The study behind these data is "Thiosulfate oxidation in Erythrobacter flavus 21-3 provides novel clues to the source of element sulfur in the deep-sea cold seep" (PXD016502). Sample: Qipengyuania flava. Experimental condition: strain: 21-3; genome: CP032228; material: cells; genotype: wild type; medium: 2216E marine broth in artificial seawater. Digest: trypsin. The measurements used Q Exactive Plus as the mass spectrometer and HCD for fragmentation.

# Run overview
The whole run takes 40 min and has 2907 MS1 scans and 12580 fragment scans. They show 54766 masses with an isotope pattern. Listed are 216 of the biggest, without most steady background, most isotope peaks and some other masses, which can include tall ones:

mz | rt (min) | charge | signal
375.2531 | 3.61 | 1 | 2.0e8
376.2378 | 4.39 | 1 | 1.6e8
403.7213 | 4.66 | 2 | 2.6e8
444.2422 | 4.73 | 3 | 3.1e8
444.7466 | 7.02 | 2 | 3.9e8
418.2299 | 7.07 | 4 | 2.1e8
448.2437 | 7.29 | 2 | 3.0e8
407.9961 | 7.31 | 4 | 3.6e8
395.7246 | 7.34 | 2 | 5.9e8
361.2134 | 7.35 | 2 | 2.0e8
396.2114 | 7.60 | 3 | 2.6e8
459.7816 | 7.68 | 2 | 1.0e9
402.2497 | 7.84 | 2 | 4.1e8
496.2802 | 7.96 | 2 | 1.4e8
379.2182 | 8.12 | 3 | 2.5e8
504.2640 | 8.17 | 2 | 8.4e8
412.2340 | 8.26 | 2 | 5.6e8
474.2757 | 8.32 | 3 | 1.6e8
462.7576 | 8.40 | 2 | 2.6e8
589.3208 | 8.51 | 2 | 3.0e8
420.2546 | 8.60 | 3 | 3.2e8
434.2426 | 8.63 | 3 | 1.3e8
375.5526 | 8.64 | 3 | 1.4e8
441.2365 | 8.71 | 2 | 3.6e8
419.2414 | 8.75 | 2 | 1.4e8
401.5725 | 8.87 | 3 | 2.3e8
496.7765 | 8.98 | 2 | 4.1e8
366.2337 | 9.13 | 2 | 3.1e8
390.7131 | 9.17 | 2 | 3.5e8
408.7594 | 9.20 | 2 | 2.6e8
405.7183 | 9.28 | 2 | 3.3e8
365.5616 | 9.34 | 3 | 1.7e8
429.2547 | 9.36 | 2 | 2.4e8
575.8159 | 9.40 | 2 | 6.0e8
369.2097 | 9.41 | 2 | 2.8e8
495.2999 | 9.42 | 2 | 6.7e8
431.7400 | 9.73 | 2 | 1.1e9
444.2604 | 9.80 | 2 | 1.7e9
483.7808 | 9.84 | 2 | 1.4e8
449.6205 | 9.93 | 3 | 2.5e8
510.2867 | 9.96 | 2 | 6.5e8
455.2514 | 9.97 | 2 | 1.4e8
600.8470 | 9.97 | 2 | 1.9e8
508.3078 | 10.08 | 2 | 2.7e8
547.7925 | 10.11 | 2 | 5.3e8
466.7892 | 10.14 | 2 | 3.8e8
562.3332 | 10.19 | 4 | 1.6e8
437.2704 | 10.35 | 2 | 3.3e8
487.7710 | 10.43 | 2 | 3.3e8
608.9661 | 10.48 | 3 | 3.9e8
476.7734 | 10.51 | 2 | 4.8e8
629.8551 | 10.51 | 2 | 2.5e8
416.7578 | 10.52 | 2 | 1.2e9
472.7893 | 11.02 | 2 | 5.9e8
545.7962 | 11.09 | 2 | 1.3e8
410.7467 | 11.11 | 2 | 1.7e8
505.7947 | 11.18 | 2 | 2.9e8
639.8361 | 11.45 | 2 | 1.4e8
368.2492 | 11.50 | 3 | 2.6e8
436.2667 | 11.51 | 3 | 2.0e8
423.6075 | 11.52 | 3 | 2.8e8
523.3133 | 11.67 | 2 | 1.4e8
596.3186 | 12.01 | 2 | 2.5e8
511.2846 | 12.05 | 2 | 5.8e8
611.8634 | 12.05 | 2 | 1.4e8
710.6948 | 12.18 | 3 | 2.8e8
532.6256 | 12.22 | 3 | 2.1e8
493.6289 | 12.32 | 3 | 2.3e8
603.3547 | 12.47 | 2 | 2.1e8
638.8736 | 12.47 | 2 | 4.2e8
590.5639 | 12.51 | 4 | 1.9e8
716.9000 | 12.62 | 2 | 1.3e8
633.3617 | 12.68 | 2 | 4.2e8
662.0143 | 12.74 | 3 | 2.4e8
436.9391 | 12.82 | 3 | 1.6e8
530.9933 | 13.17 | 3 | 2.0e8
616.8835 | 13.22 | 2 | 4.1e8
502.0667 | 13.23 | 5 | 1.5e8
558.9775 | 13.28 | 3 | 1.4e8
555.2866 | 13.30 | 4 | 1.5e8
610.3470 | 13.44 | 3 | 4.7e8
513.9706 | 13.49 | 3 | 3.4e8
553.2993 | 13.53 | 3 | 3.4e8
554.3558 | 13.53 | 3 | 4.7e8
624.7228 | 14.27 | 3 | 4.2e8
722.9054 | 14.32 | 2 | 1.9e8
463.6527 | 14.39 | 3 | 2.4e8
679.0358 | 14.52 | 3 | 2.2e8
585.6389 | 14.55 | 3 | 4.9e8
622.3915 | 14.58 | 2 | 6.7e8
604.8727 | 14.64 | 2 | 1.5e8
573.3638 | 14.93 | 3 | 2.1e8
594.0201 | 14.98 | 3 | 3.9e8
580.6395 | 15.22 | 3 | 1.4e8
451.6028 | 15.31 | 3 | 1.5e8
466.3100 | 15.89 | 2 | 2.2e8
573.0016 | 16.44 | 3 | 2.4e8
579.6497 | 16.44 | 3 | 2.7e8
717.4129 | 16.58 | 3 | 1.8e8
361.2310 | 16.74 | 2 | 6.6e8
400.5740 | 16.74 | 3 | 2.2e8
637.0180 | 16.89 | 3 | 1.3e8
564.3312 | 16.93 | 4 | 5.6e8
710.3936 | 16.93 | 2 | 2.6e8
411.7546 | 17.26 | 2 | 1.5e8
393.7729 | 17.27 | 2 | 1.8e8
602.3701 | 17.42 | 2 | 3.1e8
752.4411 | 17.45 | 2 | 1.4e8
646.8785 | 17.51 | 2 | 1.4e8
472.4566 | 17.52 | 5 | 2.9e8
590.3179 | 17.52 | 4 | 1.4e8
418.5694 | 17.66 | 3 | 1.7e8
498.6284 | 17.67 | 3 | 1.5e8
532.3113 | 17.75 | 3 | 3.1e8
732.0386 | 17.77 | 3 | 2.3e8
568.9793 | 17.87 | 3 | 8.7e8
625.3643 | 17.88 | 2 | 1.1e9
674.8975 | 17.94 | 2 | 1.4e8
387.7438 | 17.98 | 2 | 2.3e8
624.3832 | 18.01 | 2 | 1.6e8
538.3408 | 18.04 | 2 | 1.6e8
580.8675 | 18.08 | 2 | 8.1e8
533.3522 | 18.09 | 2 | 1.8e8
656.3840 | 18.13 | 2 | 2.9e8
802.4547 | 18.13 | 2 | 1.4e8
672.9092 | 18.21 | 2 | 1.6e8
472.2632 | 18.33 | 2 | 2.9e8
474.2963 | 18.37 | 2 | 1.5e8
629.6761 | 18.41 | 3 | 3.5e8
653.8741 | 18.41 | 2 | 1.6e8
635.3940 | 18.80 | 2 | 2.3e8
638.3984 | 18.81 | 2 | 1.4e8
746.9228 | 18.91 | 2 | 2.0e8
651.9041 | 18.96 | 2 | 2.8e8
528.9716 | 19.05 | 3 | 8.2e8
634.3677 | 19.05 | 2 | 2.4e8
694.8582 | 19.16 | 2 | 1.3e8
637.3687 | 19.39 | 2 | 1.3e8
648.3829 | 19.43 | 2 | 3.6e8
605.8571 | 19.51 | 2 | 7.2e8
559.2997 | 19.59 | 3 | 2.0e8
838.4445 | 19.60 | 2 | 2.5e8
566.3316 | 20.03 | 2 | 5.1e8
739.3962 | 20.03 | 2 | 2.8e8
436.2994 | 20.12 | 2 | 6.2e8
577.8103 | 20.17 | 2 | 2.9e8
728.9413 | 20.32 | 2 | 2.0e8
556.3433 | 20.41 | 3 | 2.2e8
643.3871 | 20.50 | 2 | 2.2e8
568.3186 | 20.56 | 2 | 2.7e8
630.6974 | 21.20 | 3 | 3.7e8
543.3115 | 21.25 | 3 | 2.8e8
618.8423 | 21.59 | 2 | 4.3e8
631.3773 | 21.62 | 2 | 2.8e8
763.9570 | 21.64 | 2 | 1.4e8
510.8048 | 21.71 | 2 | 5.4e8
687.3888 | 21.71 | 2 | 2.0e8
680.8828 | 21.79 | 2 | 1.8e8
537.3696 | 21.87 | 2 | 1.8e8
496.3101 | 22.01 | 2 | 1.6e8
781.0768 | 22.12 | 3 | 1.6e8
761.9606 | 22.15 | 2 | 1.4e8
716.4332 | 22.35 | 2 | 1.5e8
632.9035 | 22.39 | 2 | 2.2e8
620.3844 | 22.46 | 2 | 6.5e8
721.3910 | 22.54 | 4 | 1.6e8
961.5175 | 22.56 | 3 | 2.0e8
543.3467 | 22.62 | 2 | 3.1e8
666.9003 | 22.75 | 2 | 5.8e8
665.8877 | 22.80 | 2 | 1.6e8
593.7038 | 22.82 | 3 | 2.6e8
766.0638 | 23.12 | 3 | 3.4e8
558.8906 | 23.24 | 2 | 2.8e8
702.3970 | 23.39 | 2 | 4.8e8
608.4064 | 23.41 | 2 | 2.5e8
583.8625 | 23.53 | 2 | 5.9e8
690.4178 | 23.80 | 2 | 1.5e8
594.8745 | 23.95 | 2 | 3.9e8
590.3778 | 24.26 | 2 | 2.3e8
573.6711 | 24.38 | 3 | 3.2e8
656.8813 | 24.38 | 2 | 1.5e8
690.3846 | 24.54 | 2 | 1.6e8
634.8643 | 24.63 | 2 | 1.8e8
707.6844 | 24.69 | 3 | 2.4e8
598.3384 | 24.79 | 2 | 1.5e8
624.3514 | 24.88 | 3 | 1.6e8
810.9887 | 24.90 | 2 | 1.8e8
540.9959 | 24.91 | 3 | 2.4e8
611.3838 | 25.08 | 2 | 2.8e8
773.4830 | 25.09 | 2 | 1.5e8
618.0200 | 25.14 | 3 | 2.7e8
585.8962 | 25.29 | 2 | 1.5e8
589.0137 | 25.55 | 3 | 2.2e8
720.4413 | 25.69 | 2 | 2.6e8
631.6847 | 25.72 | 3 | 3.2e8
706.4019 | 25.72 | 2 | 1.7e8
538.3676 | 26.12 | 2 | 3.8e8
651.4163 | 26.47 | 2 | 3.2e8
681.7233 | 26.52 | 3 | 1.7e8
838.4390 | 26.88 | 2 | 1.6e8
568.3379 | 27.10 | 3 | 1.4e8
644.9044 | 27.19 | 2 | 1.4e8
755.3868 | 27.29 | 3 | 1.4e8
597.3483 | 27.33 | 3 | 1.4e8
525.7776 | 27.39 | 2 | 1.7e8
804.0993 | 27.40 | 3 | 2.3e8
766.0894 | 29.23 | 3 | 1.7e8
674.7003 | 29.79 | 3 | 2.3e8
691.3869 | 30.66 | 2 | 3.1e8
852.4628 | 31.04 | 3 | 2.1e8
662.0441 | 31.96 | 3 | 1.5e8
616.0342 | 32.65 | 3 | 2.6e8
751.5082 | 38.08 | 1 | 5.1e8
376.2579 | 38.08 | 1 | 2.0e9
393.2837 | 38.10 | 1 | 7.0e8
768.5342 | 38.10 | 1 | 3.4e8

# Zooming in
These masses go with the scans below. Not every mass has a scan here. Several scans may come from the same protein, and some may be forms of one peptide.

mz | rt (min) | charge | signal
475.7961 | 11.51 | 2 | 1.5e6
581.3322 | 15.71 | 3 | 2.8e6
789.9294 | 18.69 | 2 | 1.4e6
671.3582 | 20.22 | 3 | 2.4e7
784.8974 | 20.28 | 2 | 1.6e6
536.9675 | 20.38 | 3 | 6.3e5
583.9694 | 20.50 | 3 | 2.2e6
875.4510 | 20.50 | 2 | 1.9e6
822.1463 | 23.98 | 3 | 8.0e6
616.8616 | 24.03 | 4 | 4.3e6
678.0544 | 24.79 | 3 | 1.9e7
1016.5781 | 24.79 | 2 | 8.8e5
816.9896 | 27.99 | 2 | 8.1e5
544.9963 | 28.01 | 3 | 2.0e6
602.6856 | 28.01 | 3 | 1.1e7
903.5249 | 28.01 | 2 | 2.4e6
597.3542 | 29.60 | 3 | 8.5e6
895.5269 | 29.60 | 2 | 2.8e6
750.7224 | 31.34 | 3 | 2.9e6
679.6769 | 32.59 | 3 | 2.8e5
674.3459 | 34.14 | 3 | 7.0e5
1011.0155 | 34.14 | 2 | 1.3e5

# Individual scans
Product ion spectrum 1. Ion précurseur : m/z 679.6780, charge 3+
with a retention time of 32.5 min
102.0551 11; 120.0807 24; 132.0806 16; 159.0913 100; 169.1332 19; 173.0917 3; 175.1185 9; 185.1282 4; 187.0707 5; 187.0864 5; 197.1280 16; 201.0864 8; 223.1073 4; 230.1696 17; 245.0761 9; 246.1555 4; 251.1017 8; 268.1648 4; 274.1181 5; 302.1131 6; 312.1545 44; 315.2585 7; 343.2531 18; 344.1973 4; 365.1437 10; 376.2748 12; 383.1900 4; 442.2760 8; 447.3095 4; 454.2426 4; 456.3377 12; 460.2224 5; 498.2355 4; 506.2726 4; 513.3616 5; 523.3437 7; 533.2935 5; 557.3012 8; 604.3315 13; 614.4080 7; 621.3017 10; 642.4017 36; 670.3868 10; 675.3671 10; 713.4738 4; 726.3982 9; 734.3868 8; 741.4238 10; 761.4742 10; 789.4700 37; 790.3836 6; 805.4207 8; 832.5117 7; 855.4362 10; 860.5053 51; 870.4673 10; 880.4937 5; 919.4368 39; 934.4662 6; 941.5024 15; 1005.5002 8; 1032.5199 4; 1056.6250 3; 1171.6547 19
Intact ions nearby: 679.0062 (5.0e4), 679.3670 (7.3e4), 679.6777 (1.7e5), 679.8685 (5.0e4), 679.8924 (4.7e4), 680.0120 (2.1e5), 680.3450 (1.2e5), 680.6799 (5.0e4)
Candidate: [+229.1629]-M[+15.9949]VGAADEIAEAIDM[+15.9949]LAR
Estimated probability: 0.99
Matched peaks: 102.0551 imm. E, 175.1185 y1, 230.1696 tag ion, 246.1555 y2, 442.2760 y4-CH4SO, 506.2726 y4, 533.2935 b3, 557.3012 y5-CH4SO, 604.3315 b4, 621.3017 y5, 670.3868 y6-CH4SO, 675.3671 b5, 726.3982 b6-CH4SO, 734.3868 y6, 741.4238 y7-CH4SO, 805.4207 y7, 855.4362 b7-CH4SO, 870.4673 y8-CH4SO, 919.4368 b7, 934.4662 y8, 941.5024 y9-CH4SO, 1005.5002 y9, 1032.5199 b8

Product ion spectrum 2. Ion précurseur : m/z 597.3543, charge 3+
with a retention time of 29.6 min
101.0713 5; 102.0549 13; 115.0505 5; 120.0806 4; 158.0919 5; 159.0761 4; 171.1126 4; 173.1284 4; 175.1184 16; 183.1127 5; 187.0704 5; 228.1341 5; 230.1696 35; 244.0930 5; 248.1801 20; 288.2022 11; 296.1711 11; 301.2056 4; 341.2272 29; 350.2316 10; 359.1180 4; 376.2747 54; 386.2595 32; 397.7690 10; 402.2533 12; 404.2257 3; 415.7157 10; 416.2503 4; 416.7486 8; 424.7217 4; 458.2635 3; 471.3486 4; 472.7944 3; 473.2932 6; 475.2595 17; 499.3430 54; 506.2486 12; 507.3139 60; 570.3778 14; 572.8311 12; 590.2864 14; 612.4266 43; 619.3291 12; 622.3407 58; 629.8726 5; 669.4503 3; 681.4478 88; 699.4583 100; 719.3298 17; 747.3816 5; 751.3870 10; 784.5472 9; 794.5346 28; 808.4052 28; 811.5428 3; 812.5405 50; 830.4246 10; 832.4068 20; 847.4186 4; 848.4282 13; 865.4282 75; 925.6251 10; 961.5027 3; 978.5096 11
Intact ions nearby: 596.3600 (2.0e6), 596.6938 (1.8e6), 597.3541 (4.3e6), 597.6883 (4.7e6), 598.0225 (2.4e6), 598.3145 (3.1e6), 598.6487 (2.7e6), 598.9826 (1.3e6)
Candidate: [+229.1629]-GVIISIIGGEDMK[+229.1629]
Estimated probability: 0.99
Matched peaks: 102.0549 imm. E, 115.0505 int GG, 159.0761 int GE-CO, 171.1126 int IG, 187.0704 int GE, 228.1341 int IGG, 230.1696 tag ion, 244.0930 int GGE, 359.1180 int GGED, 376.2747 y1, 386.2595 b2, 471.3486 a3, 499.3430 b3, 507.3139 y2, 612.4266 b4, 622.3407 y3, 681.4478 b5-H2O, 699.4583 b5, 751.3870 y4, 784.5472 a6, 794.5346 b6-H2O, 808.4052 y5, 812.5405 b6, 847.4186 y6-H2O, 865.4282 y6, 925.6251 b7, 978.5096 y7
Likely interfering peptide: [+229.1629]-M[+15.9949]EIQTLLEDAASAR, charge 3, m/z 598.31; its peaks: 175.1184 y1, 404.2257 y4, 475.2595 y5, 506.2486 b2, 590.2864 y6, 619.3291 b3, 719.3298 y7

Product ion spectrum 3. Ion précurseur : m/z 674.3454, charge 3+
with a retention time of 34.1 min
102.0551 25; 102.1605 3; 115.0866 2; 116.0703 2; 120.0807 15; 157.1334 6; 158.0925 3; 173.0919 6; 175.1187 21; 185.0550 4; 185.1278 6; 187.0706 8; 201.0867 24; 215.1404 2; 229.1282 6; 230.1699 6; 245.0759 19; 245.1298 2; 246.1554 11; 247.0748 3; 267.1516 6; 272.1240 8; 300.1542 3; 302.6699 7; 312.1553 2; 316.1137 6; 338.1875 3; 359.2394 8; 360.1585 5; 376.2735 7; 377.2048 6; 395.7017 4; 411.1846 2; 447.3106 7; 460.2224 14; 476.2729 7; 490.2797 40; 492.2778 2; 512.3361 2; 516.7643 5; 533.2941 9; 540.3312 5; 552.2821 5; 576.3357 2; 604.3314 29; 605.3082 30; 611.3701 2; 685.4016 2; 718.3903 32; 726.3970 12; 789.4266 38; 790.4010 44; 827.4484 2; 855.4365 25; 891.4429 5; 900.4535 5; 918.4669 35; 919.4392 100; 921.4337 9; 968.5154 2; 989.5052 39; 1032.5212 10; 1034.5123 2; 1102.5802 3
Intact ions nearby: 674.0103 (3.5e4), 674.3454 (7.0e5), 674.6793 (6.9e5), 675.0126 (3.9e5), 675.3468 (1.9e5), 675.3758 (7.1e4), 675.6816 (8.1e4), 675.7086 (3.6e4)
Compared with scan 1, this peptide measures about 16.00 Da lighter. Shared peaks include scan 1's b3, b4, b7, b8, y1 and y2. Shifted by that mass: that scan's y4 to 490.2797, y5 to 605.3082, y6 to 718.3903, y7 to 789.4266, y8 to 918.4669.
Candidate: [+229.1629]-M[+15.9949]VGAADEIAEAIDMLAR
Estimated probability: 0.99
Matched peaks: 102.0551 imm. E, 157.1334 int IA-CO, 158.0925 y1-NH3, 173.0919 int AE-CO, 175.1187 y1, 185.1278 int IA, 187.0706 int AD, 201.0867 int AE, 229.1282 y2-NH3, 230.1699 tag ion, 245.0759 int DE, 245.1298 int ML, 246.1554 y2, 247.0748 int DM, 272.1240 int AEA, 300.1542 int AID, 316.1137 int ADE, 359.2394 y3, 360.1585 int IDM, 377.2048 b1, 476.2729 b2, 490.2797 y4, 533.2941 b3, 540.3312 b4-CH4SO, 576.3357 a4, 604.3314 b4, 605.3082 y5, 611.3701 b5-CH4SO, 718.3903 y6, 726.3970 b6-CH4SO, 789.4266 y7, 790.4010 b6, 855.4365 b7-CH4SO, 891.4429 a7, 900.4535 y8-H2O, 918.4669 y8, 919.4392 b7, 989.5052 y9, 1032.5212 b8, 1102.5802 y10

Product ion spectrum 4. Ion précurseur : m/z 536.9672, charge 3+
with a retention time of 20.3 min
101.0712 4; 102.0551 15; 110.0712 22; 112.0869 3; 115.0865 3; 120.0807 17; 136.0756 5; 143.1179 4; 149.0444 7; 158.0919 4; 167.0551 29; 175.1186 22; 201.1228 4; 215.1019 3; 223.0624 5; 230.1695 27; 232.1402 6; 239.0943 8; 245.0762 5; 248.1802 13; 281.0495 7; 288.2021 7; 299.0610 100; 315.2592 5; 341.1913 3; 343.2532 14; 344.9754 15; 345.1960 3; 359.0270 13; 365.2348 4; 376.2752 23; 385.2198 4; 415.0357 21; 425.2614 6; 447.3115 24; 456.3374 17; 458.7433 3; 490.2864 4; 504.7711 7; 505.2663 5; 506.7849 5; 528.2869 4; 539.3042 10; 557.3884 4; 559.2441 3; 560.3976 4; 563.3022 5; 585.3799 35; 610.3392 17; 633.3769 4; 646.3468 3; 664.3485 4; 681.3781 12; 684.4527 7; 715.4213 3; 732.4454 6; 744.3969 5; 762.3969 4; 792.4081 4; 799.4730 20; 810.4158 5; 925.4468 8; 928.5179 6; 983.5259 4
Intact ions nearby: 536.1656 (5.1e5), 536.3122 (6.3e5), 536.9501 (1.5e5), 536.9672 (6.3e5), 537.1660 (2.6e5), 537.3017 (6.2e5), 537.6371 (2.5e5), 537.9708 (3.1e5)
Candidate: [+229.1629]-LLEVDEAANHIR
Estimated probability: 0.99
Matched peaks: 102.0551 imm. E, 110.0712 imm. H, 112.0869 imm. R-NH3, 158.0919 y1-NH3, 175.1186 y1, 230.1695 tag ion, 288.2021 y2, 315.2592 a1, 341.1913 y6++, 343.2532 b1, 425.2614 y3, 456.3374 b2, 539.3042 y4, 557.3884 a3, 585.3799 b3, 610.3392 y5, 664.3485 y6-NH3, 681.3781 y6, 684.4527 b4, 792.4081 y7-H2O, 799.4730 b5, 810.4158 y7, 925.4468 y8, 928.5179 b6

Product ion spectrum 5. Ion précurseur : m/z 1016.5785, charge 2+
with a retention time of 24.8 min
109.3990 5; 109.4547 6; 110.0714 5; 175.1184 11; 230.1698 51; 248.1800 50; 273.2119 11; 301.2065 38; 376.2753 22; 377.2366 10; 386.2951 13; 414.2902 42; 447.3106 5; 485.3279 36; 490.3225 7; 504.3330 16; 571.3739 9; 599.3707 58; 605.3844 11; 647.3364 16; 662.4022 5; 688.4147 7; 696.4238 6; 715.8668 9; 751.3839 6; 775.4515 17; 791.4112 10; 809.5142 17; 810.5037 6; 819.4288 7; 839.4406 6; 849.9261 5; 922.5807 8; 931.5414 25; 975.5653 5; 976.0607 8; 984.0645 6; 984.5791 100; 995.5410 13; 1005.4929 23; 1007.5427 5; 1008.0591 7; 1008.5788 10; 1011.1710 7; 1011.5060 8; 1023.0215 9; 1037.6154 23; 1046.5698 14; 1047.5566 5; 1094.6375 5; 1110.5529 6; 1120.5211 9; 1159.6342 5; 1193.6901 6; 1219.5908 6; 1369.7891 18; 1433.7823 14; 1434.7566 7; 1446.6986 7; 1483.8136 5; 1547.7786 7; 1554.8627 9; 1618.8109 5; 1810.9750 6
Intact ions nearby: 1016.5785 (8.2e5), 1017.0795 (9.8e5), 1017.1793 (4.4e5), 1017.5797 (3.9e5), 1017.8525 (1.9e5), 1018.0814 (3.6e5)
Candidate: [+229.1629]-AIANPLLDGVSM[+15.9949]TGAK[+229.1629]
Estimated probability: 0.99
Matched peaks: 230.1698 tag ion, 273.2119 a1, 301.2065 b1, 376.2753 y1, 386.2951 a2, 414.2902 b2, 447.3106 y2, 485.3279 b3, 504.3330 y3, 571.3739 a4, 599.3707 b4, 605.3844 y4, 688.4147 y5-CH4SO, 696.4238 b5, 775.4515 y6-CH4SO, 809.5142 b6, 839.4406 y6, 922.5807 b7, 931.5414 y8-CH4SO, 984.5791 parent-CH4SO++, 995.5410 y8, 1008.0591 parent-NH3++, 1037.6154 b8, 1046.5698 y9-CH4SO, 1094.6375 b9, 1110.5529 y9, 1369.7891 y12-CH4SO, 1433.7823 y12, 1554.8627 y14-CH4SO

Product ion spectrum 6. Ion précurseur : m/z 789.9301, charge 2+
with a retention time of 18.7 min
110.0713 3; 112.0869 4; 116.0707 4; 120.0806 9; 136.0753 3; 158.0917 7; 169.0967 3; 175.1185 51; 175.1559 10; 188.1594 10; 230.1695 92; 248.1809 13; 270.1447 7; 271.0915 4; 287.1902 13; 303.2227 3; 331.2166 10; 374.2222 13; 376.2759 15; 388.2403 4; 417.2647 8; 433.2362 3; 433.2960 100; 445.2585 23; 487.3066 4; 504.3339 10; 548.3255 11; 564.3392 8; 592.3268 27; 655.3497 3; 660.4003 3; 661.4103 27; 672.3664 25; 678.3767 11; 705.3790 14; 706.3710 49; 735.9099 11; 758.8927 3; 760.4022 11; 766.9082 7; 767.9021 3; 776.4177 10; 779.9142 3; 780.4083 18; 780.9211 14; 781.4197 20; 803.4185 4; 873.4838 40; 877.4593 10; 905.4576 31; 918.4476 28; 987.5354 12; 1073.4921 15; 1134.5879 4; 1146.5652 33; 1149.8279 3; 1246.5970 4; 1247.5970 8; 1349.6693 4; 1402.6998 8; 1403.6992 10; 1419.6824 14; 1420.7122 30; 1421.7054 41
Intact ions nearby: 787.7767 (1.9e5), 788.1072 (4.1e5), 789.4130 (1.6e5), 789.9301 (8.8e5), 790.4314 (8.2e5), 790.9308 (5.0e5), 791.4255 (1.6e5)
Candidate: [+229.1629]-GSAFNPDLDGK[+229.1629]
Estimated probability: 0.99
Matched peaks: 120.0806 imm. F, 230.1695 tag ion, 287.1902 b1, 374.2222 b2, 376.2759 y1, 417.2647 a3, 433.2960 y2, 445.2585 b3, 548.3255 y3, 592.3268 b4, 661.4103 y4, 678.3767 a5, 706.3710 b5, 780.9211 parent-H2O++, 781.4197 parent-NH3++, 803.4185 b6, 873.4838 y6, 918.4476 b7, 987.5354 y7, 1134.5879 y8, 1146.5652 b9

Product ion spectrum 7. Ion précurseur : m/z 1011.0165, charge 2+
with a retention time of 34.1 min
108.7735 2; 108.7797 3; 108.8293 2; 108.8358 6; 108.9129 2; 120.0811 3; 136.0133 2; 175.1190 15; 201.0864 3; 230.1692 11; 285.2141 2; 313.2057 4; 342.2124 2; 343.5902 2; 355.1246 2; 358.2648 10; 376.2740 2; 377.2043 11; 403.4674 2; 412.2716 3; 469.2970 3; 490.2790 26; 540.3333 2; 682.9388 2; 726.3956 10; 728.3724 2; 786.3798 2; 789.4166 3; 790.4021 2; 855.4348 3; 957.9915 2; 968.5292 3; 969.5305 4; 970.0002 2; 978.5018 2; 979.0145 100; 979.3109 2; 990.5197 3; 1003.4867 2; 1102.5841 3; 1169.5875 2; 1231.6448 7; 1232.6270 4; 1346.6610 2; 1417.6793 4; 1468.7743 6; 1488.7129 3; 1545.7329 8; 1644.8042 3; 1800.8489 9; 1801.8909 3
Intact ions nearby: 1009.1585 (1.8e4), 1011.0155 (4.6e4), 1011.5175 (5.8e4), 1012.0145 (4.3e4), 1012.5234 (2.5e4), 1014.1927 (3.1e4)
Same neutral mass as scan 3, in a different charge state and at about the same time. The peaks in common include scan 3's b1, b6, y1, y4, y7 and y10.
Candidate: [+229.1629]-M[+15.9949]VGAADEIAEAIDMLAR
Estimated probability: 0.99
Matched peaks: 175.1190 y1, 230.1692 tag ion, 342.2124 y3-NH3, 377.2043 b1, 412.2716 b2-CH4SO, 469.2970 b3-CH4SO, 490.2790 y4, 540.3333 b4-CH4SO, 726.3956 b6-CH4SO, 789.4166 y7, 790.4021 b6, 855.4348 b7-CH4SO, 979.0145 parent-CH4SO++, 1102.5841 y10, 1231.6448 y11, 1232.6270 b10, 1346.6610 y12, 1417.6793 y13, 1488.7129 y14, 1545.7329 y15, 1644.8042 y16

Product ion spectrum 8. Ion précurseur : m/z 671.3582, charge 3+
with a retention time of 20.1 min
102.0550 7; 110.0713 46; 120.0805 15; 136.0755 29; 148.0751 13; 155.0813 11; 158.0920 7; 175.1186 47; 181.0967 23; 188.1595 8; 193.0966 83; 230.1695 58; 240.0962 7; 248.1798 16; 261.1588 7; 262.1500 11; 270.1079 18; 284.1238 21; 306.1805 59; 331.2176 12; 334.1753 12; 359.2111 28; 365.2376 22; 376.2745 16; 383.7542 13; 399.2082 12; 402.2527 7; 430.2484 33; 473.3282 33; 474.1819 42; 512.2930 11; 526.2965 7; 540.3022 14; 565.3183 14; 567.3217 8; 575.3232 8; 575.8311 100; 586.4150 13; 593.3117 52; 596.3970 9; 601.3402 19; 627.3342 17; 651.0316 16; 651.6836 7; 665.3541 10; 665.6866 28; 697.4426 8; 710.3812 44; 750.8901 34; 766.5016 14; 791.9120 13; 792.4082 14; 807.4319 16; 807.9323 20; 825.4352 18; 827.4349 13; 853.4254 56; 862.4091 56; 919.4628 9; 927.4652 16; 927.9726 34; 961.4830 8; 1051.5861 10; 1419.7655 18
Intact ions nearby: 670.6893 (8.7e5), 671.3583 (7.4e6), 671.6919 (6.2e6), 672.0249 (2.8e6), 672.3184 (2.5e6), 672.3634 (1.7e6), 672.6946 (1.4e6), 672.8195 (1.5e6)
Candidate: unassigned

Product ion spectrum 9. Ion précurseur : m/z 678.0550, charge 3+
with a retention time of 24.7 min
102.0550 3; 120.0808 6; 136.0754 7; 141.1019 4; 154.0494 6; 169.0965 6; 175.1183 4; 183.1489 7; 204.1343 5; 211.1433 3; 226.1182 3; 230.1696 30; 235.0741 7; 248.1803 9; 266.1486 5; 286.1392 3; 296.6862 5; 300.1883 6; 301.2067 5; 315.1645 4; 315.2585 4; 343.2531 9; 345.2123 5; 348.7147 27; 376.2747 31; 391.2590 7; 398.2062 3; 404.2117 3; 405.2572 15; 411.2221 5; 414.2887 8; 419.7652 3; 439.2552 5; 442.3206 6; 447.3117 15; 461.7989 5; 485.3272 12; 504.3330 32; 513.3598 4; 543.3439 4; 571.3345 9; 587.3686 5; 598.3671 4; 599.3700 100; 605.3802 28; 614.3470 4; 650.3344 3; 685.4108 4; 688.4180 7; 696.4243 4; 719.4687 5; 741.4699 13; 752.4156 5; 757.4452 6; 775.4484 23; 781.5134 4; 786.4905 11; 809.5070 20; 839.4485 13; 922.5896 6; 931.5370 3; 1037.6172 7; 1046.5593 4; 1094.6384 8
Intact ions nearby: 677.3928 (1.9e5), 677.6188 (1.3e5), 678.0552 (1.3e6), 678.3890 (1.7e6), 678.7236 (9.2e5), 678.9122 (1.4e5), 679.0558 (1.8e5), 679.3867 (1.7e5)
Same neutral mass as scan 5, at another charge and at about the same time. Shared peaks include that scan's b7, b8, b9, y1, y2, y3, y4 and y6.
Candidate: [+229.1629]-AIANPLLDGVSM[+15.9949]TGAK[+229.1629]
Estimated probability: 0.99
Matched peaks: 183.1489 int PL-CO, 211.1433 int PL, 230.1696 tag ion, 235.0741 int SM[+15.9949], 286.1392 int LDG, 301.2067 b1, 376.2747 y1, 411.2221 y6-H2O++, 414.2887 b2, 439.2552 int PLLD, 447.3117 y2, 485.3272 b3, 504.3330 y3, 587.3686 y4-H2O, 599.3700 b4, 605.3802 y4, 688.4180 y5-CH4SO, 696.4243 b5, 752.4156 y5, 775.4484 y6-CH4SO, 781.5134 a6, 809.5070 b6, 839.4485 y6, 922.5896 b7, 931.5370 y8-CH4SO, 1037.6172 b8, 1046.5593 y9-CH4SO, 1094.6384 b9

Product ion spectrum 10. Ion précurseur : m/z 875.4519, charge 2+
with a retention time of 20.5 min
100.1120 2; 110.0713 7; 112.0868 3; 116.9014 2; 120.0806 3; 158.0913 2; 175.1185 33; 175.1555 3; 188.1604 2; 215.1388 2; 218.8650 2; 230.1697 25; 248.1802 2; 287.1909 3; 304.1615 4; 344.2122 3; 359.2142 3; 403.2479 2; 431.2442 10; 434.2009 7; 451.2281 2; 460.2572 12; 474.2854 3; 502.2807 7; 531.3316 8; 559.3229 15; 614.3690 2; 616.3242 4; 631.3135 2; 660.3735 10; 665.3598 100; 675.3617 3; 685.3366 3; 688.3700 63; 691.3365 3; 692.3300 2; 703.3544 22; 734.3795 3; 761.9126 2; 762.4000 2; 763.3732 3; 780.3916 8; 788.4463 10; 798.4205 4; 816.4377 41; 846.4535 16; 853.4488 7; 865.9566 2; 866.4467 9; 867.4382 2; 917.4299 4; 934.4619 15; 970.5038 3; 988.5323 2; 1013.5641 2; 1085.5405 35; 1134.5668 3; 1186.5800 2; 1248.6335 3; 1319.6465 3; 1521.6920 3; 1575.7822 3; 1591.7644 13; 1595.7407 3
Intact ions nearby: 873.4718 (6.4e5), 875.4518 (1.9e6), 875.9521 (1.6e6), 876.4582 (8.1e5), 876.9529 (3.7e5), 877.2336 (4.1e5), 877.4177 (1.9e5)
Candidate: [+229.1629]-GGSAGGSLPGN[+0.9840]TLFER
Estimated probability: 0.99
Matched peaks: 112.0868 imm. R-NH3, 120.0806 imm. F, 158.0913 y1-NH3, 175.1185 y1, 215.1388 int TL, 230.1697 tag ion, 287.1909 b1, 304.1615 y2, 344.2122 b2, 403.2479 a3, 431.2442 b3, 434.2009 y3-NH3, 451.2281 y3, 474.2854 a4, 502.2807 b4, 616.3242 b6, 665.3598 y5, 675.3617 a7, 703.3544 b7, 780.3916 y6, 788.4463 a8, 816.4377 b8, 866.4467 parent-H2O++, 917.4299 y8-NH3, 934.4619 y8, 970.5038 b10, 1085.5405 b11, 1134.5668 y10, 1186.5800 b12, 1319.6465 y13, 1575.7822 b15

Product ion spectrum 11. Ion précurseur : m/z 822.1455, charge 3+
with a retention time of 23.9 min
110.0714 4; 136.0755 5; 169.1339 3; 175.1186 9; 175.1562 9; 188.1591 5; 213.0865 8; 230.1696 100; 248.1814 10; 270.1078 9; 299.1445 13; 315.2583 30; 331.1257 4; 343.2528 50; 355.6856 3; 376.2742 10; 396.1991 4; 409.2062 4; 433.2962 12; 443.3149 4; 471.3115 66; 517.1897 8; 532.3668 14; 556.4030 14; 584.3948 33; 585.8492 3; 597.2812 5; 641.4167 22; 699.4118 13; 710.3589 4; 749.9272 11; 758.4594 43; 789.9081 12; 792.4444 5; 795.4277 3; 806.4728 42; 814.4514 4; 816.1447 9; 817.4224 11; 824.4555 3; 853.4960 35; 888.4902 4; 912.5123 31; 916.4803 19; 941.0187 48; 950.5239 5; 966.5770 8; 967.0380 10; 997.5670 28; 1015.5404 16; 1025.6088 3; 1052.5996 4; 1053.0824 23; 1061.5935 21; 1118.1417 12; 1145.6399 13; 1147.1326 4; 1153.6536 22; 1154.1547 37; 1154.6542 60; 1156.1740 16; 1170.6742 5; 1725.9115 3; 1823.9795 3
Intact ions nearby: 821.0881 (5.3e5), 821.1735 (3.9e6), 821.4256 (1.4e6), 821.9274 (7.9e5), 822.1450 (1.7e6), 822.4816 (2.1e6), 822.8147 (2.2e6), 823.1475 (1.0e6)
Candidate: [+229.1629]-IQLGPDITGGLGAGARPEVGK[+229.1629]
Estimated probability: 0.99
Matched peaks: 213.0865 int PD, 230.1696 tag ion, 270.1078 int GPD, 315.2583 a1, 343.2528 b1, 376.2742 y1, 433.2962 y2, 443.3149 a2, 471.3115 b2, 532.3668 y3, 556.4030 a3, 584.3948 b3, 585.8492 y10++, 641.4167 b4, 699.4118 y13++, 749.9272 y14++, 758.4594 y5, 806.4728 y15++, 816.1447 parent-H2O+++, 853.4960 b6, 912.5123 y17++, 941.0187 y18++, 966.5770 b7, 967.0380 b18++, 997.5670 y19++, 1052.5996 y20-H2O++, 1053.0824 y20-NH3++, 1061.5935 y20++, 1153.6536 y10-NH3, 1170.6742 y10

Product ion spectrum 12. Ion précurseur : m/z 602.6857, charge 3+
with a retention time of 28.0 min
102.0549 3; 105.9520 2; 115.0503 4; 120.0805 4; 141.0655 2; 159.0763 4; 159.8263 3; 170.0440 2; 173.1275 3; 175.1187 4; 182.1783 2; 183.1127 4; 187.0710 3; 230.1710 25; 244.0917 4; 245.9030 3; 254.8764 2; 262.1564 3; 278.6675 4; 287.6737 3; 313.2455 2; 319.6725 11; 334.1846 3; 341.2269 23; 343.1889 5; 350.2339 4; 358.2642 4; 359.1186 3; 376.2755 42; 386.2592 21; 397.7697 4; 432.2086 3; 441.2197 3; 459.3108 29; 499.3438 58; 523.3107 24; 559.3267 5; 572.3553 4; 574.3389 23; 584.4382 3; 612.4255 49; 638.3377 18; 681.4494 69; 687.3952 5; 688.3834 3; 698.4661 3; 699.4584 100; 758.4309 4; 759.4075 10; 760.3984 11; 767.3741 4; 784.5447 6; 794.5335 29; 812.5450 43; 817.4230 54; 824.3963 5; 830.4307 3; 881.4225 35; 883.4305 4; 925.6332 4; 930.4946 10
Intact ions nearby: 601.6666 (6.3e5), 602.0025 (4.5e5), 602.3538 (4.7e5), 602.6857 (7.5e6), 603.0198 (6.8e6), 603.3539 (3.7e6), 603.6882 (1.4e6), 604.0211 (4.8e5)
Against scan 2, this peptide measures about 15.99 Da heavier. Shared peaks include scan 2's b2, b3, b4, b5, b6, b7 and y1. Moved by the same mass: that scan's y2 to 523.3107, y3 to 638.3377, y4 to 767.3741, y5 to 824.3963, y6 to 881.4225.
Candidate: [+229.1629]-GVIISIIGGEDM[+15.9949]K[+229.1629]
Estimated probability: 0.99
Matched peaks: 102.0549 imm. E, 115.0503 int GG, 159.0763 int GE-CO, 187.0710 int GE, 230.1710 tag ion, 244.0917 int GGE, 262.1564 y2++, 287.6737 y3-CH4SO++, 319.6725 y3++, 358.2642 a2, 359.1186 int GGED, 376.2755 y1, 386.2592 b2, 432.2086 y6-H2O++, 441.2197 y6++, 459.3108 y2-CH4SO, 499.3438 b3, 523.3107 y2, 574.3389 y3-CH4SO, 612.4255 b4, 638.3377 y3, 681.4494 b5-H2O, 699.4584 b5, 760.3984 y5-CH4SO, 767.3741 y4, 784.5447 a6, 794.5335 b6-H2O, 812.5450 b6, 817.4230 y6-CH4SO, 824.3963 y5, 881.4225 y6, 925.6332 b7

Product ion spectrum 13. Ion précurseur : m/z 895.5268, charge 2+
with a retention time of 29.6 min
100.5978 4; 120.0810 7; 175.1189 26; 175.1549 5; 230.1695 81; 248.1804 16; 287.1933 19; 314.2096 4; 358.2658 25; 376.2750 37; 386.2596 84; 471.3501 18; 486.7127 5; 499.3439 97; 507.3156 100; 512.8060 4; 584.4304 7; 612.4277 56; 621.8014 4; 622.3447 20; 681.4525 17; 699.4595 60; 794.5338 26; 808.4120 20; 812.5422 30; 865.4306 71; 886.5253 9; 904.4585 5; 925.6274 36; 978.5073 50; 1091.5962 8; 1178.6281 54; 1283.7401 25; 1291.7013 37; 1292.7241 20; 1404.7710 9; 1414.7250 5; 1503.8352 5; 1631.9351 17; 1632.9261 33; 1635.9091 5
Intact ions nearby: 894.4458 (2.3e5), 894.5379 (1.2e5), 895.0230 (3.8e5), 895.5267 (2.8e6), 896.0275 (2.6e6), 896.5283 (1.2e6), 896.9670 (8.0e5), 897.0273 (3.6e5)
The same neutral mass as scan 2, in a different charge state and at about the same time. The peaks in common include that scan's b6, b7, y1, y2, y3, y5, y6 and y7.
Candidate: [+229.1629]-GVIISIIGGEDMK[+229.1629]
Estimated probability: 0.99
Matched peaks: 230.1695 tag ion, 287.1933 b1, 314.2096 int IIS, 358.2658 a2, 376.2750 y1, 386.2596 b2, 471.3501 a3, 499.3439 b3, 507.3156 y2, 584.4304 a4, 612.4277 b4, 622.3447 y3, 681.4525 b5-H2O, 699.4595 b5, 794.5338 b6-H2O, 808.4120 y5, 812.5422 b6, 865.4306 y6, 886.5253 parent-H2O++, 925.6274 b7, 978.5073 y7, 1091.5962 y8, 1178.6281 y9, 1283.7401 b11, 1291.7013 y10

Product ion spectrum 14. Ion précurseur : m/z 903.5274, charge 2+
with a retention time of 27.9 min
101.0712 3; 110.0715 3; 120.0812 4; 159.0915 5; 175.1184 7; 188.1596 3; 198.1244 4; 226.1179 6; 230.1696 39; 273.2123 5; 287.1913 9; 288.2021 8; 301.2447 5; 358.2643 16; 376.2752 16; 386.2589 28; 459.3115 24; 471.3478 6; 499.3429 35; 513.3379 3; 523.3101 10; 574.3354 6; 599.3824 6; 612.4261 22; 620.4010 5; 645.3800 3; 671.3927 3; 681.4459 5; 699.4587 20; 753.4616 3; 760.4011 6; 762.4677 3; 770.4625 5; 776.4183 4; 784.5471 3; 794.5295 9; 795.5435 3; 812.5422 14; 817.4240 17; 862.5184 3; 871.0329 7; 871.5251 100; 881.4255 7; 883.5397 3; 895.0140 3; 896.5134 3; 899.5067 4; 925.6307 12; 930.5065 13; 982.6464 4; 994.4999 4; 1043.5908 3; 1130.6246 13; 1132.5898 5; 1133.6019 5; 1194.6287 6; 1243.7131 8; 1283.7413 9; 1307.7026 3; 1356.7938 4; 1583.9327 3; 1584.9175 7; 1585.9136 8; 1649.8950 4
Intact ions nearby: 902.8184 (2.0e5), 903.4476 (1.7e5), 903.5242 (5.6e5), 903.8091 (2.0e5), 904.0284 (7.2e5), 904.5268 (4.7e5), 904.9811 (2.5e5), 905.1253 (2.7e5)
The same neutral mass as scan 12, in a different charge state and at about the same time. Shared peaks include that scan's b3, b4, b5, b6, b7, y1, y2 and y6.
Candidate: [+229.1629]-GVIISIIGGEDM[+15.9949]K[+229.1629]
Estimated probability: 0.99
Matched peaks: 230.1696 tag ion, 287.1913 b1, 358.2643 a2, 376.2752 y1, 386.2589 b2, 459.3115 y2-CH4SO, 471.3478 a3, 499.3429 b3, 523.3101 y2, 574.3354 y3-CH4SO, 612.4261 b4, 681.4459 b5-H2O, 699.4587 b5, 760.4011 y5-CH4SO, 784.5471 a6, 794.5295 b6-H2O, 812.5422 b6, 817.4240 y6-CH4SO, 871.5251 parent-CH4SO++, 881.4255 y6, 895.0140 parent-NH3++, 925.6307 b7, 930.5065 y7-CH4SO, 982.6464 b8, 994.4999 y7, 1043.5908 y8-CH4SO, 1130.6246 y9-CH4SO, 1194.6287 y9, 1243.7131 y10-CH4SO, 1283.7413 b11, 1307.7026 y10, 1356.7938 y11-CH4SO

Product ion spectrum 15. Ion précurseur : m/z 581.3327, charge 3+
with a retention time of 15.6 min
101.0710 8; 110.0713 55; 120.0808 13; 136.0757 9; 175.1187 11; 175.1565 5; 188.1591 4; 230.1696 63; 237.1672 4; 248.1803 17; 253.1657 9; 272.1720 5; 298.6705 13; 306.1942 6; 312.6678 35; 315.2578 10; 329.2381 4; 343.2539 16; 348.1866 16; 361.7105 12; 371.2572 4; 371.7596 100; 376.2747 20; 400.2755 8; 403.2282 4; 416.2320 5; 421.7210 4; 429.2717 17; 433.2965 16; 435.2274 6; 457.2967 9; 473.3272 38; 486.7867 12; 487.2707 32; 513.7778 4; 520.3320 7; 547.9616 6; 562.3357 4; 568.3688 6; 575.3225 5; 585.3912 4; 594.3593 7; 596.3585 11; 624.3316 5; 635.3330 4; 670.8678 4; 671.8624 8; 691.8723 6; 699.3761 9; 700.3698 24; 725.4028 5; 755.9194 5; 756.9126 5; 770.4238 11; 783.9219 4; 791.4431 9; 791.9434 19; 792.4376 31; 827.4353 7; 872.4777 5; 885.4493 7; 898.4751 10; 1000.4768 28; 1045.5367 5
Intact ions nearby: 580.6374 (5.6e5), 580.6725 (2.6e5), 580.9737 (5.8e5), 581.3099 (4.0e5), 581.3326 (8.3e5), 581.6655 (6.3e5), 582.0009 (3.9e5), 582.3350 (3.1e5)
Candidate: [+229.1629]-IGPASDDDLRPK[+229.1629]
Estimated probability: 0.99
Matched peaks: 230.1696 tag ion, 237.1672 y2++, 315.2578 a1, 343.2539 b1, 371.7596 y4++, 376.2747 y1, 400.2755 b2, 429.2717 y5++, 473.3272 y2, 486.7867 y6++, 568.3688 b4, 575.3225 parent-H2O+++, 635.3330 b10++, 671.8624 y10++, 700.3698 y11++, 770.4238 b6, 885.4493 b7, 1000.4768 b8

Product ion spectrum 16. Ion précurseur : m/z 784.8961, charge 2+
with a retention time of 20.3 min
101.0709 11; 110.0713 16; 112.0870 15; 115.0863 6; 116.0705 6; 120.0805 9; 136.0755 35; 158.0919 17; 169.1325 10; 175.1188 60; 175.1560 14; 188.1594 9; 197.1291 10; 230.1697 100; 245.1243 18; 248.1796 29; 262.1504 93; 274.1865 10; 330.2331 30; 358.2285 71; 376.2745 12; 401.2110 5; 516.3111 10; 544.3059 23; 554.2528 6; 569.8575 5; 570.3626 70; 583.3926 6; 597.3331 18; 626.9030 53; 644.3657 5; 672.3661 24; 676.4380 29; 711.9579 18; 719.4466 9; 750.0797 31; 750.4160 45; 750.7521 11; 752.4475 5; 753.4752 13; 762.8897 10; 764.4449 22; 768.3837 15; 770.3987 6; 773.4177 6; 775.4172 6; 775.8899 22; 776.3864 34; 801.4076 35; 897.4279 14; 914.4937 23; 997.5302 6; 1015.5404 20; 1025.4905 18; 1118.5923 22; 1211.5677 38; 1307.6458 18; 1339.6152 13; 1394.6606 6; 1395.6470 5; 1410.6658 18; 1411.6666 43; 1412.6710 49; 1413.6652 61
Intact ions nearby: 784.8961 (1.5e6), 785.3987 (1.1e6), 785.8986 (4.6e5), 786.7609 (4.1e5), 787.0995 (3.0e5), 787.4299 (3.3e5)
Candidate: [+229.1629]-QWQELTYESR
Estimated probability: 0.99
Matched peaks: 101.0709 imm. Q, 112.0870 imm. R-NH3, 136.0755 imm. Y, 158.0919 y1-NH3, 175.1188 y1, 230.1697 tag ion, 245.1243 y2-NH3, 262.1504 y2, 330.2331 a1, 358.2285 b1, 516.3111 a2, 544.3059 b2, 554.2528 y4, 644.3657 a3, 672.3661 b3, 768.3837 y6, 773.4177 a4, 775.8899 parent-H2O++, 776.3864 parent-NH3++, 801.4076 b4, 897.4279 y7, 914.4937 b5, 997.5302 b6-H2O, 1015.5404 b6, 1025.4905 y8, 1211.5677 y9, 1307.6458 b8

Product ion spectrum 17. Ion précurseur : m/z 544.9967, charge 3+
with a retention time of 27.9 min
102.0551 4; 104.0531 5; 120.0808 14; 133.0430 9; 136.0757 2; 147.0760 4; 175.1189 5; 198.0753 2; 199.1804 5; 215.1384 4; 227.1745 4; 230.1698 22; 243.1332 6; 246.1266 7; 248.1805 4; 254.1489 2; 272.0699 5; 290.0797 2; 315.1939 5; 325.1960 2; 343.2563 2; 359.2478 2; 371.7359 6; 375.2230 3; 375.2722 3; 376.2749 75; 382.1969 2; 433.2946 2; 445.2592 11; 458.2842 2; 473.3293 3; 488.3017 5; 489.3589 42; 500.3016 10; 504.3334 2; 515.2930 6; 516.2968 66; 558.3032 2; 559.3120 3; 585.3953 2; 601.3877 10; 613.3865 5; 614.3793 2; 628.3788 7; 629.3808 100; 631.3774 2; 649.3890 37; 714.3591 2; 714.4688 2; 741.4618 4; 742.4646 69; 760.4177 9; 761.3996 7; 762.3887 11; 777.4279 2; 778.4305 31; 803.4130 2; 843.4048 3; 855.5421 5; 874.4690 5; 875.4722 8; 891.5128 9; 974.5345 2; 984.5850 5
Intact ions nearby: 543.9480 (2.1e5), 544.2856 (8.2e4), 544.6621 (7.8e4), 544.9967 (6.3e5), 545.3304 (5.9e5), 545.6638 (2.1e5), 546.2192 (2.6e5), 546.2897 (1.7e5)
Candidate: [+229.1629]-SGAAILIEC[+57.0215]LK[+229.1629]
Estimated probability: 0.99
Matched peaks: 102.0551 imm. E, 133.0430 imm. C(cam), 199.1804 int IL-CO, 215.1384 int IE-CO, 227.1745 int IL, 230.1698 tag ion, 243.1332 int IE, 272.0699 int EC[+57.0215]-H2O, 290.0797 int EC[+57.0215], 325.1960 y3++, 359.2478 y1-NH3, 376.2749 y1, 445.2592 b3, 488.3017 a4, 489.3589 y2, 516.2968 b4, 601.3877 a5, 629.3808 b5, 631.3774 y3-H2O, 649.3890 y3, 714.4688 a6, 742.4646 b6, 760.4177 y4-H2O, 761.3996 y4-NH3, 778.4305 y4, 855.5421 b7, 891.5128 y5, 984.5850 b8

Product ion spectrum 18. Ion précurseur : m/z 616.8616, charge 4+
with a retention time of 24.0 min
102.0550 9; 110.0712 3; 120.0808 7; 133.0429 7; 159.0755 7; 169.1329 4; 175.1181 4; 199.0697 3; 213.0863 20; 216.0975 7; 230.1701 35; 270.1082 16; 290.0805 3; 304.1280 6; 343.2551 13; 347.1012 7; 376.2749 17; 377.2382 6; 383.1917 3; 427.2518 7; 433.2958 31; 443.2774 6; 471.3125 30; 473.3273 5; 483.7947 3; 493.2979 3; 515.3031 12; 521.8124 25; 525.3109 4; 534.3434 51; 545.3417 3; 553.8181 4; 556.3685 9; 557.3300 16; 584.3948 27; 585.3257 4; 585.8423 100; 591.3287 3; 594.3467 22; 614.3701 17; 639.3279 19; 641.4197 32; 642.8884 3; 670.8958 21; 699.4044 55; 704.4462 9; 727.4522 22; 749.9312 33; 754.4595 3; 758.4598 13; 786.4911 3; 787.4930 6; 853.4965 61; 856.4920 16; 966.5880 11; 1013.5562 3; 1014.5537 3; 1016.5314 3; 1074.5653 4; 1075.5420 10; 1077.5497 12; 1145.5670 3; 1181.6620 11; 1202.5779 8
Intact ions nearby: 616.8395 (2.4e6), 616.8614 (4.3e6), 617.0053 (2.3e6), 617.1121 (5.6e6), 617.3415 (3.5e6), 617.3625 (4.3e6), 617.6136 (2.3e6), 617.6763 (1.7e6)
The same neutral mass as scan 11, at another charge and at about the same time. Recurring here: that scan's b6, b7, y1, y2, y5, y10++, y13++ and y14++.
Candidate: [+229.1629]-IQLGPDITGGLGAGARPEVGK[+229.1629]
Estimated probability: 0.99
Matched peaks: 102.0550 imm. E, 159.0755 int TG, 213.0863 int PD, 216.0975 int TGG, 230.1701 tag ion, 270.1082 int GPD, 343.2551 b1, 376.2749 y1, 383.1917 int LGPD, 433.2958 y2, 471.3125 b2, 493.2979 y7++, 521.8124 y8++, 557.3300 y9++, 584.3948 b3, 585.8423 y10++, 641.4197 b4, 670.8958 y12++, 699.4044 y13++, 749.9312 y14++, 758.4598 y5, 853.4965 b6, 966.5880 b7, 1181.6620 b10
Likely interfering peptide: [+229.1629]-IGDVIEC[+57.0215]EGITGK[+229.1629], charge 3, m/z 617.01; its peaks: 515.3031 b3, 534.3434 y3, 614.3701 b4, 704.4462 y5, 727.4522 b5, 856.4920 b6, 1016.5314 b7, 1145.5670 b8

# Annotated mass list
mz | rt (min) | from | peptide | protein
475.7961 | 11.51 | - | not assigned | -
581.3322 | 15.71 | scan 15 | [+229.1629]-IGPASDDDLRPK[+229.1629] | ftsZ
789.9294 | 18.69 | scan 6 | [+229.1629]-GSAFNPDLDGK[+229.1629] | ftsZ
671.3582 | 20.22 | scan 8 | not assigned | -
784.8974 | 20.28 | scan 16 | [+229.1629]-QWQELTYESR | Acetolactate synthase (A0A3T1CIF7)
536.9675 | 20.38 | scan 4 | [+229.1629]-LLEVDEAANHIR | ftsZ
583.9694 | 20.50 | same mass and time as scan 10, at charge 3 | [+229.1629]-GGSAGGSLPGN[+0.9840]TLFER | ftsZ
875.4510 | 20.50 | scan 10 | [+229.1629]-GGSAGGSLPGN[+0.9840]TLFER | ftsZ
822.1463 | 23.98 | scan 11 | [+229.1629]-IQLGPDITGGLGAGARPEVGK[+229.1629] | ftsZ
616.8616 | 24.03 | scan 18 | [+229.1629]-IQLGPDITGGLGAGARPEVGK[+229.1629] | ftsZ
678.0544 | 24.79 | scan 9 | [+229.1629]-AIANPLLDGVSM[+15.9949]TGAK[+229.1629] | ftsZ
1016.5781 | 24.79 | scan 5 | [+229.1629]-AIANPLLDGVSM[+15.9949]TGAK[+229.1629] | ftsZ
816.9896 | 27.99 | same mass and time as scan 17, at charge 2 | [+229.1629]-SGAAILIEC[+57.0215]LK[+229.1629] | Acetolactate synthase (A0A3T1CIF7)
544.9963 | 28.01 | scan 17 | [+229.1629]-SGAAILIEC[+57.0215]LK[+229.1629] | Acetolactate synthase (A0A3T1CIF7)
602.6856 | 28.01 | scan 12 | [+229.1629]-GVIISIIGGEDM[+15.9949]K[+229.1629] | ftsZ
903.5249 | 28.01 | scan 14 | [+229.1629]-GVIISIIGGEDM[+15.9949]K[+229.1629] | ftsZ
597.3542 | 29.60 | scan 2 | [+229.1629]-GVIISIIGGEDMK[+229.1629] | ftsZ
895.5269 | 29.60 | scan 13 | [+229.1629]-GVIISIIGGEDMK[+229.1629] | ftsZ
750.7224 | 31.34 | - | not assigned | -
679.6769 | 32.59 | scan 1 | [+229.1629]-M[+15.9949]VGAADEIAEAIDM[+15.9949]LAR | Acetolactate synthase (A0A3T1CIF7)
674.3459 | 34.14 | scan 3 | [+229.1629]-M[+15.9949]VGAADEIAEAIDMLAR | Acetolactate synthase (A0A3T1CIF7)
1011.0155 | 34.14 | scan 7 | [+229.1629]-M[+15.9949]VGAADEIAEAIDMLAR | Acetolactate synthase (A0A3T1CIF7)

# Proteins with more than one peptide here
- Scans 1, 3, 7, 16 and 17: 3 peptides of Acetolactate synthase (EKJ_16140, A0A3T1CIF7, Qipengyuania flava). These scans cover residues 6-16, 190-206 and 484-493 of its 583 residues.
- Scans 2, 4, 5, 6, 9, 10, 11, 12, 13, 14, 15 and 18: 7 peptides of Cell division protein FtsZ (ftsZ, A0A3T1CHA6, Qipengyuania flava). These scans cover residues 5-16, 62-82, 247-287, 299-309 and 534-549 of its 589 residues.